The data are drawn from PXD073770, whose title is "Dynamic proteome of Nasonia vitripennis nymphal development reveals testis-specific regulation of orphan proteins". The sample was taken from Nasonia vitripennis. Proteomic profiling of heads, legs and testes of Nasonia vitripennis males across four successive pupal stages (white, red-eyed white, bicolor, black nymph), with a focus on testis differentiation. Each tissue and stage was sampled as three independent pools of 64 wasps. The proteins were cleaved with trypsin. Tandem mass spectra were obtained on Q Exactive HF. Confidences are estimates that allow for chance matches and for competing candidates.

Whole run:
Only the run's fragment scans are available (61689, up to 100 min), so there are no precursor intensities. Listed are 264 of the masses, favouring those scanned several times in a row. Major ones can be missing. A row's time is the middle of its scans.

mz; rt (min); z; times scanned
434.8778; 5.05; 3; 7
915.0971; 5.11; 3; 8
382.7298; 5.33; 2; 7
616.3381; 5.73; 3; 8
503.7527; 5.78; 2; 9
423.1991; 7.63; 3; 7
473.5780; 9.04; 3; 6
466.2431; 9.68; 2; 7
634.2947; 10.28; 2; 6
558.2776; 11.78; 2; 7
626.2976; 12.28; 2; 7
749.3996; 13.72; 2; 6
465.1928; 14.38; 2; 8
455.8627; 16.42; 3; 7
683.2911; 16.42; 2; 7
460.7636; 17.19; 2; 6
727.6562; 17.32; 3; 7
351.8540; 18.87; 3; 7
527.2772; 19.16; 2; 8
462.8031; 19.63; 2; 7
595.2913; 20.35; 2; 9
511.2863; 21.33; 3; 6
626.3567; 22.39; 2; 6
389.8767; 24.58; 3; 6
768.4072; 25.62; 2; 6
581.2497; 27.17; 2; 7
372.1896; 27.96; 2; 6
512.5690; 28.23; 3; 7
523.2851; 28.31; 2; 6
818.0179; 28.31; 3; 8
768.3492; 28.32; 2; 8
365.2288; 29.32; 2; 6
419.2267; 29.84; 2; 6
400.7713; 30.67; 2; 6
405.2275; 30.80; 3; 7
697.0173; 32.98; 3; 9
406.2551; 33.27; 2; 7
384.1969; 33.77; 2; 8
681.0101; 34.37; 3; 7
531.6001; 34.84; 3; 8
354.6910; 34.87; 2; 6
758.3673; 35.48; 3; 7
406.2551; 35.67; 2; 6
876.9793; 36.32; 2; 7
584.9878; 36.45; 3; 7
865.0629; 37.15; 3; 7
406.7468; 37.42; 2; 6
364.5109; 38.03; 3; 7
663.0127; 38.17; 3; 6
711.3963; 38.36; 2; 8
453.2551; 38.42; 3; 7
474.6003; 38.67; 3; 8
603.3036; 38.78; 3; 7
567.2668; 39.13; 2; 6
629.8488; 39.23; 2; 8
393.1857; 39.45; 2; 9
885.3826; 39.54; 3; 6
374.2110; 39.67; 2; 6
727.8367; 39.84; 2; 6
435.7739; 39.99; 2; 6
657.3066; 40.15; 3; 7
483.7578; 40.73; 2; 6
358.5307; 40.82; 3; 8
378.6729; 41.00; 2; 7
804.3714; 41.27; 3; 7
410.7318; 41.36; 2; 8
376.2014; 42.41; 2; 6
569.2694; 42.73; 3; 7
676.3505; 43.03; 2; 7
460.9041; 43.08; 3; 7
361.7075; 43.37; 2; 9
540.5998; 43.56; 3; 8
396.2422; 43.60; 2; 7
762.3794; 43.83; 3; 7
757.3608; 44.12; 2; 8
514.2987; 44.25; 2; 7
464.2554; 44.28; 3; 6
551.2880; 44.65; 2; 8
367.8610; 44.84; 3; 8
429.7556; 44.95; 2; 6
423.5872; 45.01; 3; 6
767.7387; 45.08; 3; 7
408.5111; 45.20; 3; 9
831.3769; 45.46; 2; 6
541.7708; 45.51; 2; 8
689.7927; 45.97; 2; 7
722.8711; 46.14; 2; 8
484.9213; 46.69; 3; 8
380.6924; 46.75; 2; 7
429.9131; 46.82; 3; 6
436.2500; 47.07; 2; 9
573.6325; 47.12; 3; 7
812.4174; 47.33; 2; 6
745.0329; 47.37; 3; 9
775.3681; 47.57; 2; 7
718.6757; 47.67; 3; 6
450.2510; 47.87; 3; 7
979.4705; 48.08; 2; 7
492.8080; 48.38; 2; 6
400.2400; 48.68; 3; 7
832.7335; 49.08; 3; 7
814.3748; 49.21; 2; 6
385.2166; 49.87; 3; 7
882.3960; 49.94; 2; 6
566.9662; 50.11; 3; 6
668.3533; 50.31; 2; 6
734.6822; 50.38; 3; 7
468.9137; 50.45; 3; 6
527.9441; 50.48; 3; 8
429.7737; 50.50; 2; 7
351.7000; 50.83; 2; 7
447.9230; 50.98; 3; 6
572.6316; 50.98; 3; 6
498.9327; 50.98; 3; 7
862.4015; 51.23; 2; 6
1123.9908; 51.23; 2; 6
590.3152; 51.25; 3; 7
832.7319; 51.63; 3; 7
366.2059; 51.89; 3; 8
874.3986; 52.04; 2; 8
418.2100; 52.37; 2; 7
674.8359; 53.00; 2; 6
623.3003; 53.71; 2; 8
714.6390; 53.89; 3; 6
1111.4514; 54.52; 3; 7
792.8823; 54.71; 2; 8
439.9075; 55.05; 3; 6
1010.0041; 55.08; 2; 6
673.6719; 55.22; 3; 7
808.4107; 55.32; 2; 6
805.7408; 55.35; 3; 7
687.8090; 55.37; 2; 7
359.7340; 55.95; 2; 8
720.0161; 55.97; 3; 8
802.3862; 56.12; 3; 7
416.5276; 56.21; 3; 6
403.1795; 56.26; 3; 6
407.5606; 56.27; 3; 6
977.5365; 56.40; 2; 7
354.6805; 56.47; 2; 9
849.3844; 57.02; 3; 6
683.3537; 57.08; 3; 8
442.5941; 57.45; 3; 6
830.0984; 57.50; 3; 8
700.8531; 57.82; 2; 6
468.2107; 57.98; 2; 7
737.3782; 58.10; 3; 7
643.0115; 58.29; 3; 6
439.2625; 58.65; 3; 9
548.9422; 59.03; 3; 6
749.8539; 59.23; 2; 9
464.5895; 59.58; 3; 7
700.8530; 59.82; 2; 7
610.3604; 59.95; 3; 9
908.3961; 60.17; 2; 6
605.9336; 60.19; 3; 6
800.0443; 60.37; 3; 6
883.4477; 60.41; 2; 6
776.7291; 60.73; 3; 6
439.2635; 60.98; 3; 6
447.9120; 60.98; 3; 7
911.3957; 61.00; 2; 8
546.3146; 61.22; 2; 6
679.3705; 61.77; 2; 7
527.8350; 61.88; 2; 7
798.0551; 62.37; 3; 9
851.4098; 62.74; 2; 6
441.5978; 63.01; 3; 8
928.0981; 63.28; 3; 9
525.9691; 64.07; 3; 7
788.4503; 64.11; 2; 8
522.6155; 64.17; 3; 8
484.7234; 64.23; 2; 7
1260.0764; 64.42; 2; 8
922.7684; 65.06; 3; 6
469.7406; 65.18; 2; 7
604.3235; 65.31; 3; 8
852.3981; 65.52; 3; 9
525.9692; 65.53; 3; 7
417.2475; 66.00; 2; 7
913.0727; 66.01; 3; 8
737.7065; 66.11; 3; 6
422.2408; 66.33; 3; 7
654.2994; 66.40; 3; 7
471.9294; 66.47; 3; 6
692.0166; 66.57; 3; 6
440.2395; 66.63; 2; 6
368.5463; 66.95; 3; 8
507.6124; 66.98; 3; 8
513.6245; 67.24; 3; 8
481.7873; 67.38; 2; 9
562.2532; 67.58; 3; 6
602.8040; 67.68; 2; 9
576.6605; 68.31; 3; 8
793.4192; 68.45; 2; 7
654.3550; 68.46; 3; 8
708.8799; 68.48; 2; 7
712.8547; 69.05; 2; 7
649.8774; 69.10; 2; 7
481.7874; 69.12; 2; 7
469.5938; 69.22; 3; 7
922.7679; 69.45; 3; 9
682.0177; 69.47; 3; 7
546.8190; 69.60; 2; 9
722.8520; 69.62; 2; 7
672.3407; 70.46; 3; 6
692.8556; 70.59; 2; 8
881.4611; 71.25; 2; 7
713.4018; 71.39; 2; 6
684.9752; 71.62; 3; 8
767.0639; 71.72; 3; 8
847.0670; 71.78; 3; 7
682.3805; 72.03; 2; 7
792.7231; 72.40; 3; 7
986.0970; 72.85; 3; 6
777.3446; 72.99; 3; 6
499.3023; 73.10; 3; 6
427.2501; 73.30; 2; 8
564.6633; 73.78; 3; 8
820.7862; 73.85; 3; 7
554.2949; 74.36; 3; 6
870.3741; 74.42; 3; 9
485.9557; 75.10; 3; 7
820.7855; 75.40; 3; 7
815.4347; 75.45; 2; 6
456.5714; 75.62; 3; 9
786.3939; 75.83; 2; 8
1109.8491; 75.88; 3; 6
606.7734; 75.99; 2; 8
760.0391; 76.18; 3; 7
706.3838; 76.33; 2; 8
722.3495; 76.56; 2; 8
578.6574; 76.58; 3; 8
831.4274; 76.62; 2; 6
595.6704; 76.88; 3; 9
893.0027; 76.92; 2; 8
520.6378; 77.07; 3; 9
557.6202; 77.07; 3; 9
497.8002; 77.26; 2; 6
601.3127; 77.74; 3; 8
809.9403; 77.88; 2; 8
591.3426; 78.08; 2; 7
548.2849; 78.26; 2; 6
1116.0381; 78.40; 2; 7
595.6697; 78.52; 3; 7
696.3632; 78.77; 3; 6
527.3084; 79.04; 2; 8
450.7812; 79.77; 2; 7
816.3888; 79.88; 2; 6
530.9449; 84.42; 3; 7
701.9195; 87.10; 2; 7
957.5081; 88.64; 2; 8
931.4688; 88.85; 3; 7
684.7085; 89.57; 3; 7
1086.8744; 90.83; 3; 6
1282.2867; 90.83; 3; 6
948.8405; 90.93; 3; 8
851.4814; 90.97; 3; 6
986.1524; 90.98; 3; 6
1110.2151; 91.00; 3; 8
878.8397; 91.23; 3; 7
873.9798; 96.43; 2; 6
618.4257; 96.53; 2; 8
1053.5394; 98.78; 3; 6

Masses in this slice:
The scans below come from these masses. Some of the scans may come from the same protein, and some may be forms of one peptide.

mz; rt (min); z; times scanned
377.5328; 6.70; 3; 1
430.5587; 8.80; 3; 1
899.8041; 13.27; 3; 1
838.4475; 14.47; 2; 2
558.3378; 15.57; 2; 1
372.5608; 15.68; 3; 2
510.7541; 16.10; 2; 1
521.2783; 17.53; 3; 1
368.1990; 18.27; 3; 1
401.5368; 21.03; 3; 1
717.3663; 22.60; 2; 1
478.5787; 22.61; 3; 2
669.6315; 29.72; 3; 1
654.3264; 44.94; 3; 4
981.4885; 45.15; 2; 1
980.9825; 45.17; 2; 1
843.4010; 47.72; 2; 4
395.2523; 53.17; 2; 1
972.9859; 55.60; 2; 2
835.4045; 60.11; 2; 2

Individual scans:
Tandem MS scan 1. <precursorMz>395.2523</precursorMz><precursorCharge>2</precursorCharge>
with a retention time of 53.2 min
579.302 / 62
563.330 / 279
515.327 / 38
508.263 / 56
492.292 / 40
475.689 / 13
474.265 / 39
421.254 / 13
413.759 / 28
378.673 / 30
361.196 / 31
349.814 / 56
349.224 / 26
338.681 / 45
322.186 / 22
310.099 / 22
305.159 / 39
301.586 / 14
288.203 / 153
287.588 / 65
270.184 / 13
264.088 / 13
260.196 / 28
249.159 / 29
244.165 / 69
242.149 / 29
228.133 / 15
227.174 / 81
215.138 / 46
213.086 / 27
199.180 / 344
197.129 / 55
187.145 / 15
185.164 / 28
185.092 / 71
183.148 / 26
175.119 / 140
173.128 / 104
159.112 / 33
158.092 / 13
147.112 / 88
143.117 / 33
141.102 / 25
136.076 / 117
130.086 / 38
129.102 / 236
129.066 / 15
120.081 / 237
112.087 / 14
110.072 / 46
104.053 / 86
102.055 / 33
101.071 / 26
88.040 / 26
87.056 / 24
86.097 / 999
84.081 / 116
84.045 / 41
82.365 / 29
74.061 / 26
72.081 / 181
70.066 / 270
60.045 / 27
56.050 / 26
Suggested sequence: LIAAVFR (confidence 98%)
Protein: Exportin-4 (A0A7M7J0V0)
Ions assigned: 175.119 -> y_1+, 322.186 -> y_2+, 421.254 -> y_3+, 492.292 -> y_4+, 563.330 -> y_5+, 227.174 -> b_2+, 158.092 -> y_1-NH3+, 305.159 -> y_2-NH3+, 199.180 -> a_2+, 242.149 -> internal-AAV, 72.081 -> imm(V), 86.097 -> imm(L/I), 112.087 -> imm(R-NH3), 120.081 -> imm(F)

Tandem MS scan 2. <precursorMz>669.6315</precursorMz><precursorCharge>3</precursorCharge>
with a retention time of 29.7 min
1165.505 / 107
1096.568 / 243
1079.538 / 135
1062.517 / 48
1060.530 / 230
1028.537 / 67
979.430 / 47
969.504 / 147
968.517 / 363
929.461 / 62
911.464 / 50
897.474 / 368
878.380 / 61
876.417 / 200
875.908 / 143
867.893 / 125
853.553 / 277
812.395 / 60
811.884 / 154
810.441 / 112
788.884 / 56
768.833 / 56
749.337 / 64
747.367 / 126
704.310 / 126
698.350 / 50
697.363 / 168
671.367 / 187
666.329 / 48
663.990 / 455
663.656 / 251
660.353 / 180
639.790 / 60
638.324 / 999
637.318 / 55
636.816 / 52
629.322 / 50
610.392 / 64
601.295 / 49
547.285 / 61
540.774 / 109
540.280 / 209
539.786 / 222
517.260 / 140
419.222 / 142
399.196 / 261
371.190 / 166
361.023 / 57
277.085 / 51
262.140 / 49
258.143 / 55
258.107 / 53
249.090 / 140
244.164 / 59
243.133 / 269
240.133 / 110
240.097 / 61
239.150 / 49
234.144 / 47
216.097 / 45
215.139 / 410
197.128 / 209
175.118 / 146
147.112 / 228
Suggested sequence: ELNNEEIDATEEDDRSK (confidence 99%)
Protein: Exportin-4 (A0A7M7J0V0)
Ions assigned: 147.112 -> y_1+, 234.144 -> y_2+, 749.337 -> y_6+, 878.380 -> y_7+, 979.430 -> y_8+, 1165.505 -> y_10+, 639.790 -> y_11++, 704.310 -> y_12++, 768.833 -> y_13++, 243.133 -> b_2+, 215.139 -> a_2+
Probable second peptide in the scan: LEQASLNAIHDK/2 at m/z 669.85, with 262.140 -> y_2+, 371.190 -> b_3+, 399.196 -> y_3+, 697.363 -> y_6+, 810.441 -> y_7+, 897.474 -> y_8+, 968.517 -> y_9+, 1096.568 -> y_10+

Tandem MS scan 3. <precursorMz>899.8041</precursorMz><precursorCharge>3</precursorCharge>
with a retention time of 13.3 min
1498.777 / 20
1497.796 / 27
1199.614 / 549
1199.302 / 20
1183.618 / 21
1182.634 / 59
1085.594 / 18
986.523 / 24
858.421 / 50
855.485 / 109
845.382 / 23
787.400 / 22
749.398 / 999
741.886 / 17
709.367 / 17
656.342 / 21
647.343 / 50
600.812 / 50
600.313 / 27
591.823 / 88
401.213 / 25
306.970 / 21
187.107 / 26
Suggested sequence: not identified

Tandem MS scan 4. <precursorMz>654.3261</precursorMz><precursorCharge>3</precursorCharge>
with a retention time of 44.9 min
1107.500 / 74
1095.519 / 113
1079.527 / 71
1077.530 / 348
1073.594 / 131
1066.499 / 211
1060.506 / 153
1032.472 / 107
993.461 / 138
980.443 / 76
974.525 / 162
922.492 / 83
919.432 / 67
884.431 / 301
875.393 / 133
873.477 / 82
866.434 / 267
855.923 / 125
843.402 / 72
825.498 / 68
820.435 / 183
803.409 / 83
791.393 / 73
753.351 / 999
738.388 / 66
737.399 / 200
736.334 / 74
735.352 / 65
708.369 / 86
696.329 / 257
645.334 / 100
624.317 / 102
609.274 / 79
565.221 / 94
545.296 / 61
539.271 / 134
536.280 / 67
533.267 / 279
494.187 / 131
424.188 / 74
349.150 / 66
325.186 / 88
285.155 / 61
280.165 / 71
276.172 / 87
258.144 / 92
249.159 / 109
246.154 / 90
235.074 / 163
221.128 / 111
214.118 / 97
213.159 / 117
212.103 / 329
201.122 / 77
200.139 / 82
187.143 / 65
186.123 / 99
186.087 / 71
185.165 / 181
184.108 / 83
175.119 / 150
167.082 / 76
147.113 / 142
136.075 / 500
Suggested sequence: FKGQYLM[Oxidation]PNIGYGSNQK (confidence 99%)
Protein: 60S ribosomal protein L32 (100115795, K7J204)
Ions assigned: 147.113 -> y_1+, 533.267 -> y_5+, 696.329 -> y_6+, 753.351 -> y_7+, 866.434 -> y_8+, 1077.530 -> y_10+, 539.271 -> y_10++, 843.402 -> y_15++, 276.172 -> b_2+, 624.317 -> b_5+, 737.399 -> b_6+, 884.431 -> b_7+, 1095.519 -> b_9+, 258.144 -> y_2-NH3+, 736.334 -> y_7-NH3+, 1060.506 -> y_10-NH3+, 820.435 -> b_7-CH4SO+, 184.108 -> internal-PN-CO, 186.087 -> internal-GQ, 186.123 -> internal-KG, 212.103 -> internal-PN, 285.155 -> internal-NIG, 325.186 -> internal-PNI, 349.150 -> internal-GQY, 424.188 -> internal-YLM[Oxidation], 136.075 -> imm(Y)

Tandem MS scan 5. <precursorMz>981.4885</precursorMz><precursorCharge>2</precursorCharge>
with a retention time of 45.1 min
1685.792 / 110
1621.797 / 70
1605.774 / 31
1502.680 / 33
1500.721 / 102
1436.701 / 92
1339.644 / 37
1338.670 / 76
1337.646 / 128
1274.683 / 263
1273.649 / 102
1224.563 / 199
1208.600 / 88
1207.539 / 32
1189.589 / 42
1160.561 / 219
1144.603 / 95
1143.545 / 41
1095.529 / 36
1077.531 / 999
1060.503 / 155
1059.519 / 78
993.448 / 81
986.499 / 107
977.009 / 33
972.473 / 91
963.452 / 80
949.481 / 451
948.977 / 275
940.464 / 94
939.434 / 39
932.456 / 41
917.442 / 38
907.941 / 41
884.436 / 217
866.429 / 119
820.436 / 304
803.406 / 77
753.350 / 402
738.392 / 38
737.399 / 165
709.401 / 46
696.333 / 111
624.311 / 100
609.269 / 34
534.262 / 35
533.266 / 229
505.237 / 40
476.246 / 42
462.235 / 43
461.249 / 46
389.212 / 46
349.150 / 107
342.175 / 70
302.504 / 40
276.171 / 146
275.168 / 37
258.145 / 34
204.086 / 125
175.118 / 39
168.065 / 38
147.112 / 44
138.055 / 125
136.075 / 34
Suggested sequence: FKGQYLM[Oxidation]PNIGYGSNQK at M+1 (confidence 99%)
Protein: 60S ribosomal protein L32 (100115795, K7J204)
Ions assigned: 147.112 -> y_1+, 275.168 -> y_2+, 389.212 -> y_3+, 476.246 -> y_4+, 533.266 -> y_5+, 696.333 -> y_6+, 753.350 -> y_7+, 866.429 -> y_8+, 1077.531 -> y_10+, 1224.563 -> y_11+, 1337.646 -> y_12+, 1500.721 -> y_13+, 1685.792 -> y_15+, 276.171 -> b_2+, 461.249 -> b_4+, 624.311 -> b_5+, 737.399 -> b_6+, 884.436 -> b_7+, 1095.529 -> b_9+, 1208.600 -> b_10+, 907.941 -> b_16++, 258.145 -> y_2-NH3+, 963.452 -> y_9-NH3+, 1059.519 -> y_10-H2O+, 1060.503 -> y_10-NH3+, 1160.561 -> y_11-CH4SO+, 1207.539 -> y_11-NH3+, 1273.649 -> y_12-CH4SO+, 1621.797 -> y_15-CH4SO+, 820.436 -> b_7-CH4SO+, 709.401 -> a_6+, 948.977 -> parent-CH4SO++, 972.473 -> parent-NH3++, 349.150 -> internal-GQY, 462.235 -> internal-GQYL, 136.075 -> imm(Y), 949.481 -> parent-CH4SO++ isotope

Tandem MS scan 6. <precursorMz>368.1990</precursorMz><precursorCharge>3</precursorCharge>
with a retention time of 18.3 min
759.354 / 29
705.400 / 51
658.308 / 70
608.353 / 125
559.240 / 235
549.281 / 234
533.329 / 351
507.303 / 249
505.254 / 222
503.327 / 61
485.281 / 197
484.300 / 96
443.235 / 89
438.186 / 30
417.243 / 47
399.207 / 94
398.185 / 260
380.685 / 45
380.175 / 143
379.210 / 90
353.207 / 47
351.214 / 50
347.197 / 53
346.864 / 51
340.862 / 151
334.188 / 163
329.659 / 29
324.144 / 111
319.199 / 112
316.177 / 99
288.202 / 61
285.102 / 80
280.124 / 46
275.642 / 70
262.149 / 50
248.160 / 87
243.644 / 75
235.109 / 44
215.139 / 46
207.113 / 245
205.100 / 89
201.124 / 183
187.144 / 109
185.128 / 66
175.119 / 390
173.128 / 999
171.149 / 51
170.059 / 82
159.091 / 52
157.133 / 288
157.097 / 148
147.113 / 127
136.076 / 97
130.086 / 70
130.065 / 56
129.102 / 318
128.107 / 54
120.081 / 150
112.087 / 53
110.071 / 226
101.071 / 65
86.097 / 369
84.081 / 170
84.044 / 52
Suggested sequence: HM[Oxidation]LPTGFRK (confidence 99%)
Protein: 60S ribosomal protein L32 (100115795, K7J204)
Ions assigned: 147.113 -> y_1+, 507.303 -> y_4+, 608.353 -> y_5+, 705.400 -> y_6+, 353.207 -> y_6++, 285.102 -> b_2+, 398.185 -> b_3+, 129.102 -> y_1-H2O+, 130.086 -> y_1-NH3+, 334.188 -> b_3-CH4SO+, 380.175 -> b_3-H2O+, 346.864 -> parent-CH4SO+++, 84.081 -> imm(K-NH3), 86.097 -> imm(L/I), 110.071 -> imm(H), 112.087 -> imm(R-NH3), 120.081 -> imm(F), 347.197 -> parent-CH4SO+++ isotope

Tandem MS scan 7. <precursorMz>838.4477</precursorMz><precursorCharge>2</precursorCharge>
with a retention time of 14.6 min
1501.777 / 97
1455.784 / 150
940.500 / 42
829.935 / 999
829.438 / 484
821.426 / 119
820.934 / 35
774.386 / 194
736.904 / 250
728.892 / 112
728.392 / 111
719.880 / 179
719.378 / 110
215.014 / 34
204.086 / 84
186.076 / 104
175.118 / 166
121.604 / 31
Suggested sequence: no confident match

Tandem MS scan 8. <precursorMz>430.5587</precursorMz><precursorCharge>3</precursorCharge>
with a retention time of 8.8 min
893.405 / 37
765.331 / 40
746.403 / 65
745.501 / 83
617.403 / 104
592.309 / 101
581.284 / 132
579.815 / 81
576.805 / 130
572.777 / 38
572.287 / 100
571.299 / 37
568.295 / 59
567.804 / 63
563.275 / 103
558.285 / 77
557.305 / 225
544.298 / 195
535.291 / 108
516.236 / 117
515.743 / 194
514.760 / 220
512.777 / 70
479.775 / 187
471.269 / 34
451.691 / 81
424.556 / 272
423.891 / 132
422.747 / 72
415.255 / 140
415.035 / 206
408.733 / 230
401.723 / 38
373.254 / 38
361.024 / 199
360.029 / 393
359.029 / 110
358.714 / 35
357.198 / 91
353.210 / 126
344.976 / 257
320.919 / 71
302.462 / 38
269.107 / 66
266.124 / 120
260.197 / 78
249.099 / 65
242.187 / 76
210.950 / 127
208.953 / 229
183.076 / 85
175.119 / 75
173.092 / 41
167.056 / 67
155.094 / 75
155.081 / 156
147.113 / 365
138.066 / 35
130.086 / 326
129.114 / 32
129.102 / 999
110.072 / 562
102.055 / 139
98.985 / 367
Suggested sequence: HQSDRYDKLK (confidence 99%)
Protein: 60S ribosomal protein L32 (100115795, K7J204)
Ions assigned: 147.113 -> y_1+, 260.197 -> y_2+, 512.777 -> y_8++, 576.805 -> y_9++, 266.124 -> b_2+, 451.691 -> b_7++, 515.743 -> b_8++, 572.287 -> b_9++, 129.102 -> y_1-H2O+, 130.086 -> y_1-NH3+, 242.187 -> y_2-H2O+, 567.804 -> y_9-H2O++, 568.295 -> y_9-NH3++, 249.099 -> b_2-NH3+, 563.275 -> b_9-H2O++, 424.556 -> parent-H2O+++, 110.072 -> imm(H), 129.114 -> imm(R)

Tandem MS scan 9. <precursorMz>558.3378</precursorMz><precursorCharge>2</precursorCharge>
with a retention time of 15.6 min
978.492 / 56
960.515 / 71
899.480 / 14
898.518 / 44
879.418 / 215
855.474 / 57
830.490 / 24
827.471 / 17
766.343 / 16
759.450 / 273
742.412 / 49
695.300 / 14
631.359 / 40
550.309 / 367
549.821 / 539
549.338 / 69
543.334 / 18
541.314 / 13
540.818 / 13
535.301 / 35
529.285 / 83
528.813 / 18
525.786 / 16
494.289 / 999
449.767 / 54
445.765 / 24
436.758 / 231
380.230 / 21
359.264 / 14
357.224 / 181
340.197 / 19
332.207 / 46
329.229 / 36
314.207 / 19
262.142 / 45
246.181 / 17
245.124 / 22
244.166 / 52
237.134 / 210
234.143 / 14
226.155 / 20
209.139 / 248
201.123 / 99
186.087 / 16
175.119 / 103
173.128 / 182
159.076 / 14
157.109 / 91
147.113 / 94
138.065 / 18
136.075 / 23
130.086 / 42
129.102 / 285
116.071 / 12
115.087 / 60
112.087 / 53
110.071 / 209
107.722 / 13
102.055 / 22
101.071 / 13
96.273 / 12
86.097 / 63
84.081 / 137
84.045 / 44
Suggested sequence: SIRPVYRPK (confidence 95%)
Protein: 60S ribosomal protein L32 (100115795, K7J204)
Ions assigned: 147.113 -> y_1+, 244.166 -> y_2+, 759.450 -> y_6+, 380.230 -> y_6++, 201.123 -> b_2+, 357.224 -> b_3+, 436.758 -> b_7++, 129.102 -> y_1-H2O+, 130.086 -> y_1-NH3+, 226.155 -> y_2-H2O+, 898.518 -> y_7-NH3+, 449.767 -> y_7-NH3++, 340.197 -> b_3-NH3+, 173.128 -> a_2+, 329.229 -> a_3+, 549.821 -> parent-NH3++, 84.081 -> imm(K-NH3), 86.097 -> imm(L/I), 112.087 -> imm(R-NH3), 136.075 -> imm(Y)
Probable second peptide in the scan: HVLASC[Carbamidomethyl]SVDK/2 at m/z 558.28, with 237.134 -> b_2+, 695.300 -> y_6+, 766.343 -> y_7+, 879.418 -> y_8+, 978.492 -> y_9+

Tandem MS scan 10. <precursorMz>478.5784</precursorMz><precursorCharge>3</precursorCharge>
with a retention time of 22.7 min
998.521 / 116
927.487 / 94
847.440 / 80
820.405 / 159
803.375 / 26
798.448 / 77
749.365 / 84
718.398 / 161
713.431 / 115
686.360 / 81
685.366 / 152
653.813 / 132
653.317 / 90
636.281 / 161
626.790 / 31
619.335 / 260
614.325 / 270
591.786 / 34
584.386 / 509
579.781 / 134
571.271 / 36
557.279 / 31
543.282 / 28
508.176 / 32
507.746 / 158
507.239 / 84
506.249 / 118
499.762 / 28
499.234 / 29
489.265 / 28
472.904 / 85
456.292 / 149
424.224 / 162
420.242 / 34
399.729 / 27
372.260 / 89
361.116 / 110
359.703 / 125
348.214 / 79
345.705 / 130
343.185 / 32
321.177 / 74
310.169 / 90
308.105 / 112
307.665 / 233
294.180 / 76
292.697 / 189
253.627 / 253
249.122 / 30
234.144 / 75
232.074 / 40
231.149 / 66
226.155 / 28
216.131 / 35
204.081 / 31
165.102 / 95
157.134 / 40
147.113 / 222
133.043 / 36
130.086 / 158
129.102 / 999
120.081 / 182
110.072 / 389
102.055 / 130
Suggested sequence: KFC[Carbamidomethyl]AEIAHGVSSK (confidence 99%)
Protein: 60S ribosomal protein L32 (100115795, K7J204)
Ions assigned: 147.113 -> y_1+, 234.144 -> y_2+, 321.177 -> y_3+, 420.242 -> y_4+, 614.325 -> y_6+, 307.665 -> y_6++, 685.366 -> y_7+, 343.185 -> y_7++, 798.448 -> y_8+, 399.729 -> y_8++, 927.487 -> y_9+, 998.521 -> y_10+, 499.762 -> y_10++, 579.781 -> y_11++, 653.317 -> y_12++, 507.239 -> b_4+, 636.281 -> b_5+, 749.365 -> b_6+, 820.405 -> b_7+, 507.746 -> b_9++, 557.279 -> b_10++, 129.102 -> y_1-H2O+, 130.086 -> y_1-NH3+, 216.131 -> y_2-H2O+, 571.271 -> y_11-NH3++, 803.375 -> b_7-NH3+, 499.234 -> b_9-NH3++, 591.786 -> b_11-H2O++, 472.904 -> parent-NH3+++, 204.081 -> internal-C[Carbamidomethyl]A-CO, 232.074 -> internal-C[Carbamidomethyl]A, 308.105 -> internal-FC[Carbamidomethyl], 361.116 -> internal-C[Carbamidomethyl]AE, 102.055 -> imm(E), 110.072 -> imm(H), 120.081 -> imm(F), 133.043 -> imm(C(cam)), 653.813 -> y_12++ isotope
Probable second peptide in the scan: HRPDLVEPALRK/3 at m/z 477.61, with 506.249 -> b_4+, 584.386 -> y_5+, 619.335 -> b_5+, 713.431 -> y_6+, 718.398 -> b_6+, 847.440 -> b_7+

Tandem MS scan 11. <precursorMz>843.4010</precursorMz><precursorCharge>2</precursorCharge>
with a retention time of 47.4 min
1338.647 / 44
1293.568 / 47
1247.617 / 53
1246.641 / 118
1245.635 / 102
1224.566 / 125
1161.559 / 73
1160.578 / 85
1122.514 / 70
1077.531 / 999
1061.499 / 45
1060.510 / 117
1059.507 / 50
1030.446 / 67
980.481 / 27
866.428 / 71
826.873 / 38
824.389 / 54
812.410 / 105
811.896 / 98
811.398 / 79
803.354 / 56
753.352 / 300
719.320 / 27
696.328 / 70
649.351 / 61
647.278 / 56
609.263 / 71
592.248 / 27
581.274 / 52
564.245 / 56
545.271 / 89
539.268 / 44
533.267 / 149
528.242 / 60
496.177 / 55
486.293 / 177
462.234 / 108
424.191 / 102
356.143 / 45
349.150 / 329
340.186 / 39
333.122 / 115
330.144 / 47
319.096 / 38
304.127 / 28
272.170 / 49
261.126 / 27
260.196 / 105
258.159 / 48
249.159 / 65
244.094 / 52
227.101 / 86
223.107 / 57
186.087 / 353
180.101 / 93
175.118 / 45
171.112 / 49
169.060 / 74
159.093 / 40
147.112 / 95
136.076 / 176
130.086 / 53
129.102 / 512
Against scan 4, the neutral mass is about 275.17 Da lighter. Shared peaks include that scan's y_1+, y_5+, y_6+, y_7+, y_8+, y_10+ and y_10++. Moved by the same mass: that scan's b_5+ to 349.150 (b_3+ here), b_6+ to 462.234 (b_4+ here), b_7+ to 609.263 (b_5+ here).
Suggested sequence: GQYLM[Oxidation]PNIGYGSNQK (confidence 99%)
Protein: 60S ribosomal protein L32 (100115795, K7J204)
Ions assigned: 147.112 -> y_1+, 533.267 -> y_5+, 696.328 -> y_6+, 753.352 -> y_7+, 866.428 -> y_8+, 980.481 -> y_9+, 1077.531 -> y_10+, 539.268 -> y_10++, 1224.566 -> y_11+, 186.087 -> b_2+, 349.150 -> b_3+, 462.234 -> b_4+, 609.263 -> b_5+, 129.102 -> y_1-H2O+, 130.086 -> y_1-NH3+, 1060.510 -> y_10-NH3+, 169.060 -> b_2-NH3+, 545.271 -> b_5-CH4SO+, 592.248 -> b_5-NH3+, 581.274 -> a_5+, 811.398 -> parent-CH4SO++, 171.112 -> internal-IG, 261.126 -> internal-LM[Oxidation], 424.191 -> internal-YLM[Oxidation], 136.076 -> imm(Y), 811.896 -> parent-CH4SO++ isotope

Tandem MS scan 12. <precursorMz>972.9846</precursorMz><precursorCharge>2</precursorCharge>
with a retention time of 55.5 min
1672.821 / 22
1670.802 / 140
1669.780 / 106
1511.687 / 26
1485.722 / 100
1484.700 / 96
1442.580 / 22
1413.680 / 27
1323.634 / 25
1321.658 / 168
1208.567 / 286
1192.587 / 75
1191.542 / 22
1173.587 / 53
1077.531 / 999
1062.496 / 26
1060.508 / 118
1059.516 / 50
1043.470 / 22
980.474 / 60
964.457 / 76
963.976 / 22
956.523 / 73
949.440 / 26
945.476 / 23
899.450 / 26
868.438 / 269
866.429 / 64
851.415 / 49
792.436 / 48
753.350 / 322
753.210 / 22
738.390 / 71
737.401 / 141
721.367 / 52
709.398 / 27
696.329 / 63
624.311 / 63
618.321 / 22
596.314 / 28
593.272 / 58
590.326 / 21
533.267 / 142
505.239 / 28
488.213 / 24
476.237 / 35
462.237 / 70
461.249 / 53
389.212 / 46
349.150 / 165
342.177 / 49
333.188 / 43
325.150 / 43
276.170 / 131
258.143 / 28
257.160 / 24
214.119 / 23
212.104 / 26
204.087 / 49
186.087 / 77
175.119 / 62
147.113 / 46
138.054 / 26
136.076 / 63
Relative to scan 4, the neutral mass is about 16.00 Da lighter. Shared peaks include scan 4's b_5+, b_6+, y_1+, y_5+, y_6+, y_7+, y_8+ and y_10+. Moved by the same mass: that scan's b_7+ to 868.438.
Suggested sequence: FKGQYLMPNIGYGSNQK (confidence 99%)
Protein: 60S ribosomal protein L32 (100115795, K7J204)
Ions assigned: 147.113 -> y_1+, 389.212 -> y_3+, 476.237 -> y_4+, 533.267 -> y_5+, 696.329 -> y_6+, 753.350 -> y_7+, 866.429 -> y_8+, 980.474 -> y_9+, 1077.531 -> y_10+, 1208.567 -> y_11+, 1321.658 -> y_12+, 1484.700 -> y_13+, 1669.780 -> y_15+, 899.450 -> y_16++, 276.170 -> b_2+, 333.188 -> b_3+, 461.249 -> b_4+, 624.311 -> b_5+, 737.401 -> b_6+, 868.438 -> b_7+, 1670.802 -> b_15+, 257.160 -> y_2-H2O+, 258.143 -> y_2-NH3+, 1059.516 -> y_10-H2O+, 1060.508 -> y_10-NH3+, 1191.542 -> y_11-NH3+, 851.415 -> b_7-NH3+, 1062.496 -> b_9-NH3+, 596.314 -> a_5+, 709.398 -> a_6+, 963.976 -> parent-H2O++, 964.457 -> parent-NH3++, 186.087 -> internal-GQ, 212.104 -> internal-PN, 349.150 -> internal-GQY, 462.237 -> internal-GQYL, 136.076 -> imm(Y)

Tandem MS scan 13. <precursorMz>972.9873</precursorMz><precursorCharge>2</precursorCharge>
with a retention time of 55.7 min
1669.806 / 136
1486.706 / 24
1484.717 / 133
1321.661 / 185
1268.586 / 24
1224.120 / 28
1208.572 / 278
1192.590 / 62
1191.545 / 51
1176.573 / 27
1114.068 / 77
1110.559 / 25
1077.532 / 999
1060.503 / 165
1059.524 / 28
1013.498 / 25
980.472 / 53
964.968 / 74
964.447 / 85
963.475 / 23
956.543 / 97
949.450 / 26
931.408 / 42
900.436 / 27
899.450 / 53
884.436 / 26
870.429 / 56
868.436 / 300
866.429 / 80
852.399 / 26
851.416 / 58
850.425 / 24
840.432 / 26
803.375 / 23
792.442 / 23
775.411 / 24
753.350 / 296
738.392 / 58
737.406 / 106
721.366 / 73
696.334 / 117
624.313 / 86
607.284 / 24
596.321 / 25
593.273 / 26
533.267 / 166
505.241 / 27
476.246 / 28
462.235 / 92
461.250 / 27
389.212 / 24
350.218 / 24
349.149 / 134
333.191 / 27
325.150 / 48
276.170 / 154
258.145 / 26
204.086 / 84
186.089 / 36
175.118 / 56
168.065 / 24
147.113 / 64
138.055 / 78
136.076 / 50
The same precursor as scan 12 and at about the same time. The peaks in common include that scan's y_8+, y_9+, y_10+, y_11+, y_12+, y_13+, y_15+ and y_16++.
Suggested sequence: FKGQYLMPNIGYGSNQK (confidence 99%)
Protein: 60S ribosomal protein L32 (100115795, K7J204)
Ions assigned: 147.113 -> y_1+, 389.212 -> y_3+, 476.246 -> y_4+, 533.267 -> y_5+, 696.334 -> y_6+, 753.350 -> y_7+, 866.429 -> y_8+, 980.472 -> y_9+, 1077.532 -> y_10+, 1208.572 -> y_11+, 1321.661 -> y_12+, 1484.717 -> y_13+, 1669.806 -> y_15+, 899.450 -> y_16++, 276.170 -> b_2+, 333.191 -> b_3+, 461.250 -> b_4+, 624.313 -> b_5+, 868.436 -> b_7+, 258.145 -> y_2-NH3+, 1059.524 -> y_10-H2O+, 1060.503 -> y_10-NH3+, 1191.545 -> y_11-NH3+, 607.284 -> b_5-NH3+, 850.425 -> b_7-H2O+, 851.416 -> b_7-NH3+, 596.321 -> a_5+, 186.089 -> internal-GQ, 349.149 -> internal-GQY, 462.235 -> internal-GQYL, 136.076 -> imm(Y)

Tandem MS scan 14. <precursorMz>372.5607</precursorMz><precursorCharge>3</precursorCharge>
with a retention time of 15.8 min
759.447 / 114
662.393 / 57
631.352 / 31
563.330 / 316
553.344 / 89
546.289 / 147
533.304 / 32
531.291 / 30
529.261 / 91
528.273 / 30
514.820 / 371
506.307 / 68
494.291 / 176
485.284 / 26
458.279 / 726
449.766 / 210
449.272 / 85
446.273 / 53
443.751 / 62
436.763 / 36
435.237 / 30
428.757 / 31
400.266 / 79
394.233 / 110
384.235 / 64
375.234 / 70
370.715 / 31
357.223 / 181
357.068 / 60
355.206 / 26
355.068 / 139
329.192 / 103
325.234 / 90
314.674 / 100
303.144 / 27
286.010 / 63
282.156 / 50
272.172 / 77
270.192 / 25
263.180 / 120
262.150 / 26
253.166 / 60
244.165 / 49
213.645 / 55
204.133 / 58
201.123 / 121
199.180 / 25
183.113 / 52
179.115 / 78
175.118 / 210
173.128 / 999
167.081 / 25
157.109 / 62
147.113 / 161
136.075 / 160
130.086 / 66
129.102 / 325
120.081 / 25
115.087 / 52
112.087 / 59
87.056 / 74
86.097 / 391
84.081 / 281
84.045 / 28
Same neutral mass as scan 9, at another charge and at about the same time. Shared peaks include that scan's b_2+, b_3+, b_7++, y_1+, y_2+ and y_6+.
Suggested sequence: SIRPVYRPK (confidence 99%)
Protein: 60S ribosomal protein L32 (100115795, K7J204)
Ions assigned: 147.113 -> y_1+, 244.165 -> y_2+, 400.266 -> y_3+, 563.330 -> y_4+, 662.393 -> y_5+, 759.447 -> y_6+, 458.279 -> y_7++, 514.820 -> y_8++, 201.123 -> b_2+, 357.223 -> b_3+, 179.115 -> b_3++, 553.344 -> b_5+, 436.763 -> b_7++, 485.284 -> b_8++, 129.102 -> y_1-H2O+, 130.086 -> y_1-NH3+, 449.766 -> y_7-NH3++, 506.307 -> y_8-NH3++, 183.113 -> b_2-H2O+, 173.128 -> a_2+, 270.192 -> internal-IR, 84.081 -> imm(K-NH3), 86.097 -> imm(L/I), 112.087 -> imm(R-NH3), 136.075 -> imm(Y)

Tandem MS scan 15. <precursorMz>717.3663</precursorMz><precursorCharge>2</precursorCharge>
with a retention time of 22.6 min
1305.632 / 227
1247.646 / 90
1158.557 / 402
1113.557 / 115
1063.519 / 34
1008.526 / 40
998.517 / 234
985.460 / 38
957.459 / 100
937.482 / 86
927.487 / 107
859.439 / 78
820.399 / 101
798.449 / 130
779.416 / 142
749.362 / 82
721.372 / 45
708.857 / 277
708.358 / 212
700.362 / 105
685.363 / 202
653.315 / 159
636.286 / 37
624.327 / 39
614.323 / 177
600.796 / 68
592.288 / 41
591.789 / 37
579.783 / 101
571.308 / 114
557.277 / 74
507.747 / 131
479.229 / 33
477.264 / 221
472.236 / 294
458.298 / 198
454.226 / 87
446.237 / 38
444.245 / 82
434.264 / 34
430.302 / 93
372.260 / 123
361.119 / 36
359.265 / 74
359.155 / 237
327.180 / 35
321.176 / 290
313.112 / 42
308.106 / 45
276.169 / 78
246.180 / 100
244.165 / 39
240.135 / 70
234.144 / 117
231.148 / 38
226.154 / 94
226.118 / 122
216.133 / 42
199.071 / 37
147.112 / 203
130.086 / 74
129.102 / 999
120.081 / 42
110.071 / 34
Same neutral mass as scan 10, in a different charge state and at about the same time. Recurring here: that scan's y_3+, y_6+, y_7+, y_8+, y_9+, y_10+, y_11++ and y_12++.
Suggested sequence: KFC[Carbamidomethyl]AEIAHGVSSK (confidence 99%)
Protein: 60S ribosomal protein L32 (100115795, K7J204)
Ions assigned: 147.112 -> y_1+, 234.144 -> y_2+, 321.176 -> y_3+, 477.264 -> y_5+, 614.323 -> y_6+, 685.363 -> y_7+, 798.449 -> y_8+, 927.487 -> y_9+, 998.517 -> y_10+, 1158.557 -> y_11+, 579.783 -> y_11++, 1305.632 -> y_12+, 653.315 -> y_12++, 276.169 -> b_2+, 636.286 -> b_5+, 749.362 -> b_6+, 820.399 -> b_7+, 957.459 -> b_8+, 479.229 -> b_8++, 507.747 -> b_9++, 1113.557 -> b_10+, 557.277 -> b_10++, 600.796 -> b_11++, 129.102 -> y_1-H2O+, 130.086 -> y_1-NH3+, 216.133 -> y_2-H2O+, 591.789 -> b_11-H2O++, 592.288 -> b_11-NH3++, 721.372 -> a_6+, 708.358 -> parent-H2O++, 708.857 -> parent-NH3++, 308.106 -> internal-FC[Carbamidomethyl], 361.119 -> internal-C[Carbamidomethyl]AE, 110.071 -> imm(H), 120.081 -> imm(F)

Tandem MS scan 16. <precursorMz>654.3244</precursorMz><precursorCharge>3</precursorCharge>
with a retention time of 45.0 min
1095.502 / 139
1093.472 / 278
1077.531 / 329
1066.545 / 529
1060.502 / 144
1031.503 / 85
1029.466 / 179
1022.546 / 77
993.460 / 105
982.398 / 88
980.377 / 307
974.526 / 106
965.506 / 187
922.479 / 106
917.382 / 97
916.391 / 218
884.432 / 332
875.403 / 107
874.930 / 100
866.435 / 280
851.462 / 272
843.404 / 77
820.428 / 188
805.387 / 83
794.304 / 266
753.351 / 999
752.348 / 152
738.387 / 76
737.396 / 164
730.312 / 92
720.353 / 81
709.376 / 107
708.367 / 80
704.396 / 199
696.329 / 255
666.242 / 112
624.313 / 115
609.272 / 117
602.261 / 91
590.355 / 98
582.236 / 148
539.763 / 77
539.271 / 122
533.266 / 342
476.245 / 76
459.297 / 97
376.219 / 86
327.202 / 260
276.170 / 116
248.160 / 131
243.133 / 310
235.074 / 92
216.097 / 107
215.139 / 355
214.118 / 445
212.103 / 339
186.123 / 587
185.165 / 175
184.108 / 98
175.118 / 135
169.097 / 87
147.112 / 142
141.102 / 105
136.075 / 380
Same precursor as scan 4 and at about the same time. Shared peaks include scan 4's y_1+, y_5+, y_6+, y_7+, y_8+, y_10+, y_10++ and y_15++.
Suggested sequence: FKGQYLM[Oxidation]PNIGYGSNQK (confidence 99%)
Protein: 60S ribosomal protein L32 (100115795, K7J204)
Ions assigned: 147.112 -> y_1+, 476.245 -> y_4+, 533.266 -> y_5+, 696.329 -> y_6+, 753.351 -> y_7+, 866.435 -> y_8+, 1077.531 -> y_10+, 539.271 -> y_10++, 843.404 -> y_15++, 276.170 -> b_2+, 624.313 -> b_5+, 737.396 -> b_6+, 884.432 -> b_7+, 1060.502 -> y_10-NH3+, 820.428 -> b_7-CH4SO+, 136.075 -> imm(Y)

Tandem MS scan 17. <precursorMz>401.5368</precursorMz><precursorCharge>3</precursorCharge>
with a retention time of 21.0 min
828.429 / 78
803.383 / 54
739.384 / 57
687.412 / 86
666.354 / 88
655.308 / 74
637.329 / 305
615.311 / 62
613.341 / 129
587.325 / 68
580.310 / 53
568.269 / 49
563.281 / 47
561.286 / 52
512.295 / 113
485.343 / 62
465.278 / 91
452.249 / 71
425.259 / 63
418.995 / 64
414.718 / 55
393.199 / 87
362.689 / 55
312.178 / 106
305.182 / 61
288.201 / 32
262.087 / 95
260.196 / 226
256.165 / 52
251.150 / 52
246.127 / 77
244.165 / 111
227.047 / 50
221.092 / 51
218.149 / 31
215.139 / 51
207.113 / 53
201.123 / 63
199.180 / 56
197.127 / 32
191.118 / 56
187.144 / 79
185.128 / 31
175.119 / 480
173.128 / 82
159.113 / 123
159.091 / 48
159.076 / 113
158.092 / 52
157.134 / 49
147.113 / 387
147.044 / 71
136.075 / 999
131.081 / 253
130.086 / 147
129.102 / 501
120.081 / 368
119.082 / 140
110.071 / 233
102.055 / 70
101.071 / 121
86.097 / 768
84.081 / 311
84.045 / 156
Suggested sequence: TC[Carbamidomethyl]LSQTSLHR (confidence 99%)
Protein: E2 ubiquitin-conjugating enzyme (A0A7M7QGP9)
Ions assigned: 175.119 -> y_1+, 312.178 -> y_2+, 425.259 -> y_3+, 512.295 -> y_4+, 613.341 -> y_5+, 828.429 -> y_7+, 414.718 -> y_7++, 262.087 -> b_2+, 158.092 -> y_1-NH3+, 362.689 -> y_6-NH3++, 84.045 -> imm(Q-NH3), 86.097 -> imm(L/I), 101.071 -> imm(Q), 110.071 -> imm(H)

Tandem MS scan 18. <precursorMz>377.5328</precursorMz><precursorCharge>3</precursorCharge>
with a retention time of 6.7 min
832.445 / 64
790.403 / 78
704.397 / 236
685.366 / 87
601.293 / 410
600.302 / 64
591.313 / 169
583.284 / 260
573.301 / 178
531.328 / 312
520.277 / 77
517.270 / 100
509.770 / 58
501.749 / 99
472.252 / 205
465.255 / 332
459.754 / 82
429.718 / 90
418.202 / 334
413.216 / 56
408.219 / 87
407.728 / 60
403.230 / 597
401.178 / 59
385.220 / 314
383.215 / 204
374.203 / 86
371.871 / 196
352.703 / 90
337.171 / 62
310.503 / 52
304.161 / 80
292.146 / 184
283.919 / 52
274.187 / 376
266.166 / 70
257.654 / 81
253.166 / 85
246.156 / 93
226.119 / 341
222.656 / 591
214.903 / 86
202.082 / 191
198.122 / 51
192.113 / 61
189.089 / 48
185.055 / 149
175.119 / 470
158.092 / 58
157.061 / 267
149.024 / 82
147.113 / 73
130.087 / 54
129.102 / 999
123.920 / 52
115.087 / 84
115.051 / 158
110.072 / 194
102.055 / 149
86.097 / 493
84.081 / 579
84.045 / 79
Suggested sequence: SNPQLAHHAR (confidence 99%)
Protein: Exportin-4 (A0A7M7J0V0)
Ions assigned: 175.119 -> y_1+, 246.156 -> y_2+, 383.215 -> y_3+, 192.113 -> y_3++, 520.277 -> y_4+, 591.313 -> y_5+, 704.397 -> y_6+, 352.703 -> y_6++, 832.445 -> y_7+, 465.255 -> y_8++, 202.082 -> b_2+, 158.092 -> y_1-NH3+, 408.219 -> y_7-NH3++, 185.055 -> b_2-NH3+, 84.045 -> imm(Q-NH3), 86.097 -> imm(L/I), 110.072 -> imm(H)
Probable second peptide in the scan: IRDSEKEVR/3 at m/z 377.88, with 274.187 -> y_2+, 385.220 -> b_3+, 403.230 -> y_3+, 472.252 -> b_4+, 531.328 -> y_4+, 601.293 -> b_5+

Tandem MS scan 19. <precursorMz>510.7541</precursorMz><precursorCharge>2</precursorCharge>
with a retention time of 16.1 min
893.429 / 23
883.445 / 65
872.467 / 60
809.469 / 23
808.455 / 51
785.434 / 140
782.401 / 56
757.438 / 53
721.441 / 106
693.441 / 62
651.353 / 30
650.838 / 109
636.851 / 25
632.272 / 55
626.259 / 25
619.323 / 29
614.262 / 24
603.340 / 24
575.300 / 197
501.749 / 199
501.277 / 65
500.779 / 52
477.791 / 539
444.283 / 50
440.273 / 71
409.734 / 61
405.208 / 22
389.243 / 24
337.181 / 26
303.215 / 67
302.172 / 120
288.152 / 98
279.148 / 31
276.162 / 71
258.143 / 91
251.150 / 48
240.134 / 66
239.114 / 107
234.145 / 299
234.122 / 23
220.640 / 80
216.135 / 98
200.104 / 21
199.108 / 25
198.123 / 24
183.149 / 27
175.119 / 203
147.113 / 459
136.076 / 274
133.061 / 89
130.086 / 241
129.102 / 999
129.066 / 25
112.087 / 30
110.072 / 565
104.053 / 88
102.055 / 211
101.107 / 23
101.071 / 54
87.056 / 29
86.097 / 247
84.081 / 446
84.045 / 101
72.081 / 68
Suggested sequence: HTYTEIEK (confidence 99%)
Protein: Exportin-4 (A0A7M7J0V0)
Ions assigned: 147.113 -> y_1+, 389.243 -> y_3+, 619.323 -> y_5+, 782.401 -> y_6+, 883.445 -> y_7+, 239.114 -> b_2+, 632.272 -> b_5+, 129.102 -> y_1-H2O+, 130.086 -> y_1-NH3+, 258.143 -> y_2-H2O+, 614.262 -> b_5-H2O+, 501.749 -> parent-H2O++, 84.045 -> imm(E-H2O), 84.081 -> imm(K-NH3), 86.097 -> imm(L/I), 101.107 -> imm(K), 102.055 -> imm(E), 110.072 -> imm(H), 136.076 -> imm(Y)

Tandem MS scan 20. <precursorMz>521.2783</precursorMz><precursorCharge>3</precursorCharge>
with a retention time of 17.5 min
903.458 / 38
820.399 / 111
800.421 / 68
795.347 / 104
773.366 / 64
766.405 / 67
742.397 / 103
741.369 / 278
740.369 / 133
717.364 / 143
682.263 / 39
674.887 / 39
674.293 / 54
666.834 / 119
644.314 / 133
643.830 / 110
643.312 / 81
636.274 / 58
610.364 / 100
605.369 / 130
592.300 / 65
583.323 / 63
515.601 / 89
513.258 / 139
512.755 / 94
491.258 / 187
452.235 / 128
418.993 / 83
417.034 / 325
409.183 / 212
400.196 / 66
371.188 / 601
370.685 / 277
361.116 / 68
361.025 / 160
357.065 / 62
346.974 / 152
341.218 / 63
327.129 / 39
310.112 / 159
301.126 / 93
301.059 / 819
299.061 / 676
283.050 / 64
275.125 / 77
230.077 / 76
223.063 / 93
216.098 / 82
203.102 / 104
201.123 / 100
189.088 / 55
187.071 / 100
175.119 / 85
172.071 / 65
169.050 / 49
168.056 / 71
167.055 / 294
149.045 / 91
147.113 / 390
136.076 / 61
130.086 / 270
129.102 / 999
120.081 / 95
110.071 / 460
Relative to scan 15, this peptide measures about 128.10 Da heavier. Shared peaks include scan 15's b_5+, b_7+ and y_1+. Shifted by that mass, divided by the ion's charge: that scan's y_5+ to 605.369 (y_6+ here), y_11++ to 643.830 (y_12++ here), y_12++ to 717.364 (y_13++ here).
Suggested sequence: KFC[Carbamidomethyl]AEIAHGVSSKK (confidence 99%)
Protein: 60S ribosomal protein L32 (100115795, K7J204)
Ions assigned: 147.113 -> y_1+, 605.369 -> y_6+, 643.830 -> y_12++, 717.364 -> y_13++, 636.274 -> b_5+, 820.399 -> b_7+, 644.314 -> b_12++, 129.102 -> y_1-H2O+, 130.086 -> y_1-NH3+, 515.601 -> parent-NH3+++, 110.071 -> imm(H), 120.081 -> imm(F)

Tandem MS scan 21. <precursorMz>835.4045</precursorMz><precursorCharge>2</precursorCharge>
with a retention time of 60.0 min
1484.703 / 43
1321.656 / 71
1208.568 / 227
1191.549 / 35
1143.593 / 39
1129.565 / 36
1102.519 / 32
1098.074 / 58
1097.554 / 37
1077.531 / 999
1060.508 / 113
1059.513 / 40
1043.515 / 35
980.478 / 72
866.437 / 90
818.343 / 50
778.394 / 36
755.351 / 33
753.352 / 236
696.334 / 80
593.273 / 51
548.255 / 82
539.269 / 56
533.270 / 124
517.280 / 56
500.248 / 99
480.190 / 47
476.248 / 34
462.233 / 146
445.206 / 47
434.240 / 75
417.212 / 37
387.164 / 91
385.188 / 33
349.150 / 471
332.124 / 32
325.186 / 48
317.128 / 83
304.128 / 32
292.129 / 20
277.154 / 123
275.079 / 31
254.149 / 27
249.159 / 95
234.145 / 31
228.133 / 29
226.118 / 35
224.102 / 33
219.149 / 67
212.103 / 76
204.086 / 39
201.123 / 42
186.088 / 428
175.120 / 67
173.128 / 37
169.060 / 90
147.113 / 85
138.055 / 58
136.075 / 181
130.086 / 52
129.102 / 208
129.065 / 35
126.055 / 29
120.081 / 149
Compared with scan 11, the neutral mass is about 15.99 Da lighter. Recurring here: scan 11's y_1+, y_5+, y_6+, y_7+, y_8+, y_9+, y_10+ and y_10++. Shifted by that mass: that scan's b_5+ to 593.273, y_11+ to 1208.568.
Suggested sequence: GQYLMPNIGYGSNQK (confidence 99%)
Protein: 60S ribosomal protein L32 (100115795, K7J204)
Ions assigned: 147.113 -> y_1+, 476.248 -> y_4+, 533.270 -> y_5+, 696.334 -> y_6+, 753.352 -> y_7+, 866.437 -> y_8+, 980.478 -> y_9+, 1077.531 -> y_10+, 539.269 -> y_10++, 1208.568 -> y_11+, 1321.656 -> y_12+, 1484.703 -> y_13+, 186.088 -> b_2+, 349.150 -> b_3+, 462.233 -> b_4+, 593.273 -> b_5+, 129.102 -> y_1-H2O+, 130.086 -> y_1-NH3+, 1059.513 -> y_10-H2O+, 1060.508 -> y_10-NH3+, 1191.549 -> y_11-NH3+, 169.060 -> b_2-NH3+, 332.124 -> b_3-NH3+, 445.206 -> b_4-NH3+, 434.240 -> a_4+, 212.103 -> internal-PN, 228.133 -> internal-NI, 249.159 -> internal-YL-CO, 277.154 -> internal-YL, 292.129 -> internal-QY, 325.186 -> internal-PNI, 387.164 -> internal-GSNQ, 136.075 -> imm(Y)

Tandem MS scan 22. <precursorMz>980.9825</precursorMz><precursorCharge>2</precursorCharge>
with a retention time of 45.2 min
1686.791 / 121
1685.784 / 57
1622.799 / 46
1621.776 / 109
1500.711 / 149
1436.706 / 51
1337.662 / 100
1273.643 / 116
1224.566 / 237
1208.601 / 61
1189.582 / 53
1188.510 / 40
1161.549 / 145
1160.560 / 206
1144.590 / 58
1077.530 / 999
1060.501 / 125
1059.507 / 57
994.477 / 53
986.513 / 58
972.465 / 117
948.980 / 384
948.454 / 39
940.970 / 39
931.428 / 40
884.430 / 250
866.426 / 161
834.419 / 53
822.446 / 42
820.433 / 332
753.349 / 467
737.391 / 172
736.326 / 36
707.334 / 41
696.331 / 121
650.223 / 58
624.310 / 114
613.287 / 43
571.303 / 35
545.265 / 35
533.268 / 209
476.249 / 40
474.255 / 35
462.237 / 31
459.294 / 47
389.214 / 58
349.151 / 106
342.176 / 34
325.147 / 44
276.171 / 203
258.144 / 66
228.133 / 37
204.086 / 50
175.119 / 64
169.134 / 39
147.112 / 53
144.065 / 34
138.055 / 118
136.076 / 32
Same neutral mass as scan 16, at another charge and at about the same time. The peaks in common include that scan's b_7+, y_1+, y_4+, y_5+, y_6+, y_7+, y_8+ and y_10+.
Suggested sequence: FKGQYLM[Oxidation]PNIGYGSNQK (confidence 99%)
Protein: 60S ribosomal protein L32 (100115795, K7J204)
Ions assigned: 147.112 -> y_1+, 389.214 -> y_3+, 476.249 -> y_4+, 533.268 -> y_5+, 696.331 -> y_6+, 753.349 -> y_7+, 866.426 -> y_8+, 1077.530 -> y_10+, 1224.566 -> y_11+, 1337.662 -> y_12+, 1500.711 -> y_13+, 1685.784 -> y_15+, 276.171 -> b_2+, 624.310 -> b_5+, 737.391 -> b_6+, 884.430 -> b_7+, 1208.601 -> b_10+, 1686.791 -> b_15+, 258.144 -> y_2-NH3+, 736.326 -> y_7-NH3+, 1059.507 -> y_10-H2O+, 1060.501 -> y_10-NH3+, 1160.560 -> y_11-CH4SO+, 1273.643 -> y_12-CH4SO+, 1436.706 -> y_13-CH4SO+, 820.433 -> b_7-CH4SO+, 1622.799 -> b_15-CH4SO+, 948.980 -> parent-CH4SO++, 972.465 -> parent-NH3++, 228.133 -> internal-NI, 349.151 -> internal-GQY, 462.237 -> internal-GQYL, 136.076 -> imm(Y)

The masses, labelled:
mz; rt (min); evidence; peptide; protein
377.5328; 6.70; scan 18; SNPQLAHHAR; Exportin-4 (A0A7M7J0V0)
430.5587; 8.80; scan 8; HQSDRYDKLK; 60S ribosomal protein L32 (K7J204)
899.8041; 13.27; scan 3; unknown; -
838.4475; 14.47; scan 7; unknown; -
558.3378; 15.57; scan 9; SIRPVYRPK; 60S ribosomal protein L32 (K7J204)
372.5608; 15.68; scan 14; SIRPVYRPK; 60S ribosomal protein L32 (K7J204)
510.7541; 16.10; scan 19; HTYTEIEK; Exportin-4 (A0A7M7J0V0)
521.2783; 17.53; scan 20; KFC[Carbamidomethyl]AEIAHGVSSKK; 60S ribosomal protein L32 (K7J204)
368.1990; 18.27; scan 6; HM[Oxidation]LPTGFRK; 60S ribosomal protein L32 (K7J204)
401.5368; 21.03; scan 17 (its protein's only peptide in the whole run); TC[Carbamidomethyl]LSQTSLHR; E2 ubiquitin-conjugating enzyme (A0A7M7QGP9) (rests on one peptide)
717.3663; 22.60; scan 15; KFC[Carbamidomethyl]AEIAHGVSSK; 60S ribosomal protein L32 (K7J204)
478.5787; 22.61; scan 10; KFC[Carbamidomethyl]AEIAHGVSSK; 60S ribosomal protein L32 (K7J204)
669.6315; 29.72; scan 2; ELNNEEIDATEEDDRSK; Exportin-4 (A0A7M7J0V0)
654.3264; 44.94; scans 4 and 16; FKGQYLM[Oxidation]PNIGYGSNQK; 60S ribosomal protein L32 (K7J204)
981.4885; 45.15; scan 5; FKGQYLM[Oxidation]PNIGYGSNQK at M+1; 60S ribosomal protein L32 (K7J204)
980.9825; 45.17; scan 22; FKGQYLM[Oxidation]PNIGYGSNQK; 60S ribosomal protein L32 (K7J204)
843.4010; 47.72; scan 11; GQYLM[Oxidation]PNIGYGSNQK; 60S ribosomal protein L32 (K7J204)
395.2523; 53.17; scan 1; LIAAVFR; Exportin-4 (A0A7M7J0V0)
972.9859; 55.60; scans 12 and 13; FKGQYLMPNIGYGSNQK; 60S ribosomal protein L32 (K7J204)
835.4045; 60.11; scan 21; GQYLMPNIGYGSNQK; 60S ribosomal protein L32 (K7J204)

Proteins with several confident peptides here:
- Scans 1, 2, 18 and 19: 4 peptides of Exportin-4 (A0A7M7J0V0). These scans cover residues 285-294, 454-470, 604-610 and 1014-1021 of its 1129 residues.
- Scans 4, 5, 6, 8, 9, 10, 11, 12, 13, 14, 15, 16, 20, 21 and 22: 7 peptides of 60S ribosomal protein L32 (100115795, K7J204). These scans cover residues 2-10, 22-31, 48-64, 67-75 and 93-106 of its 134 residues.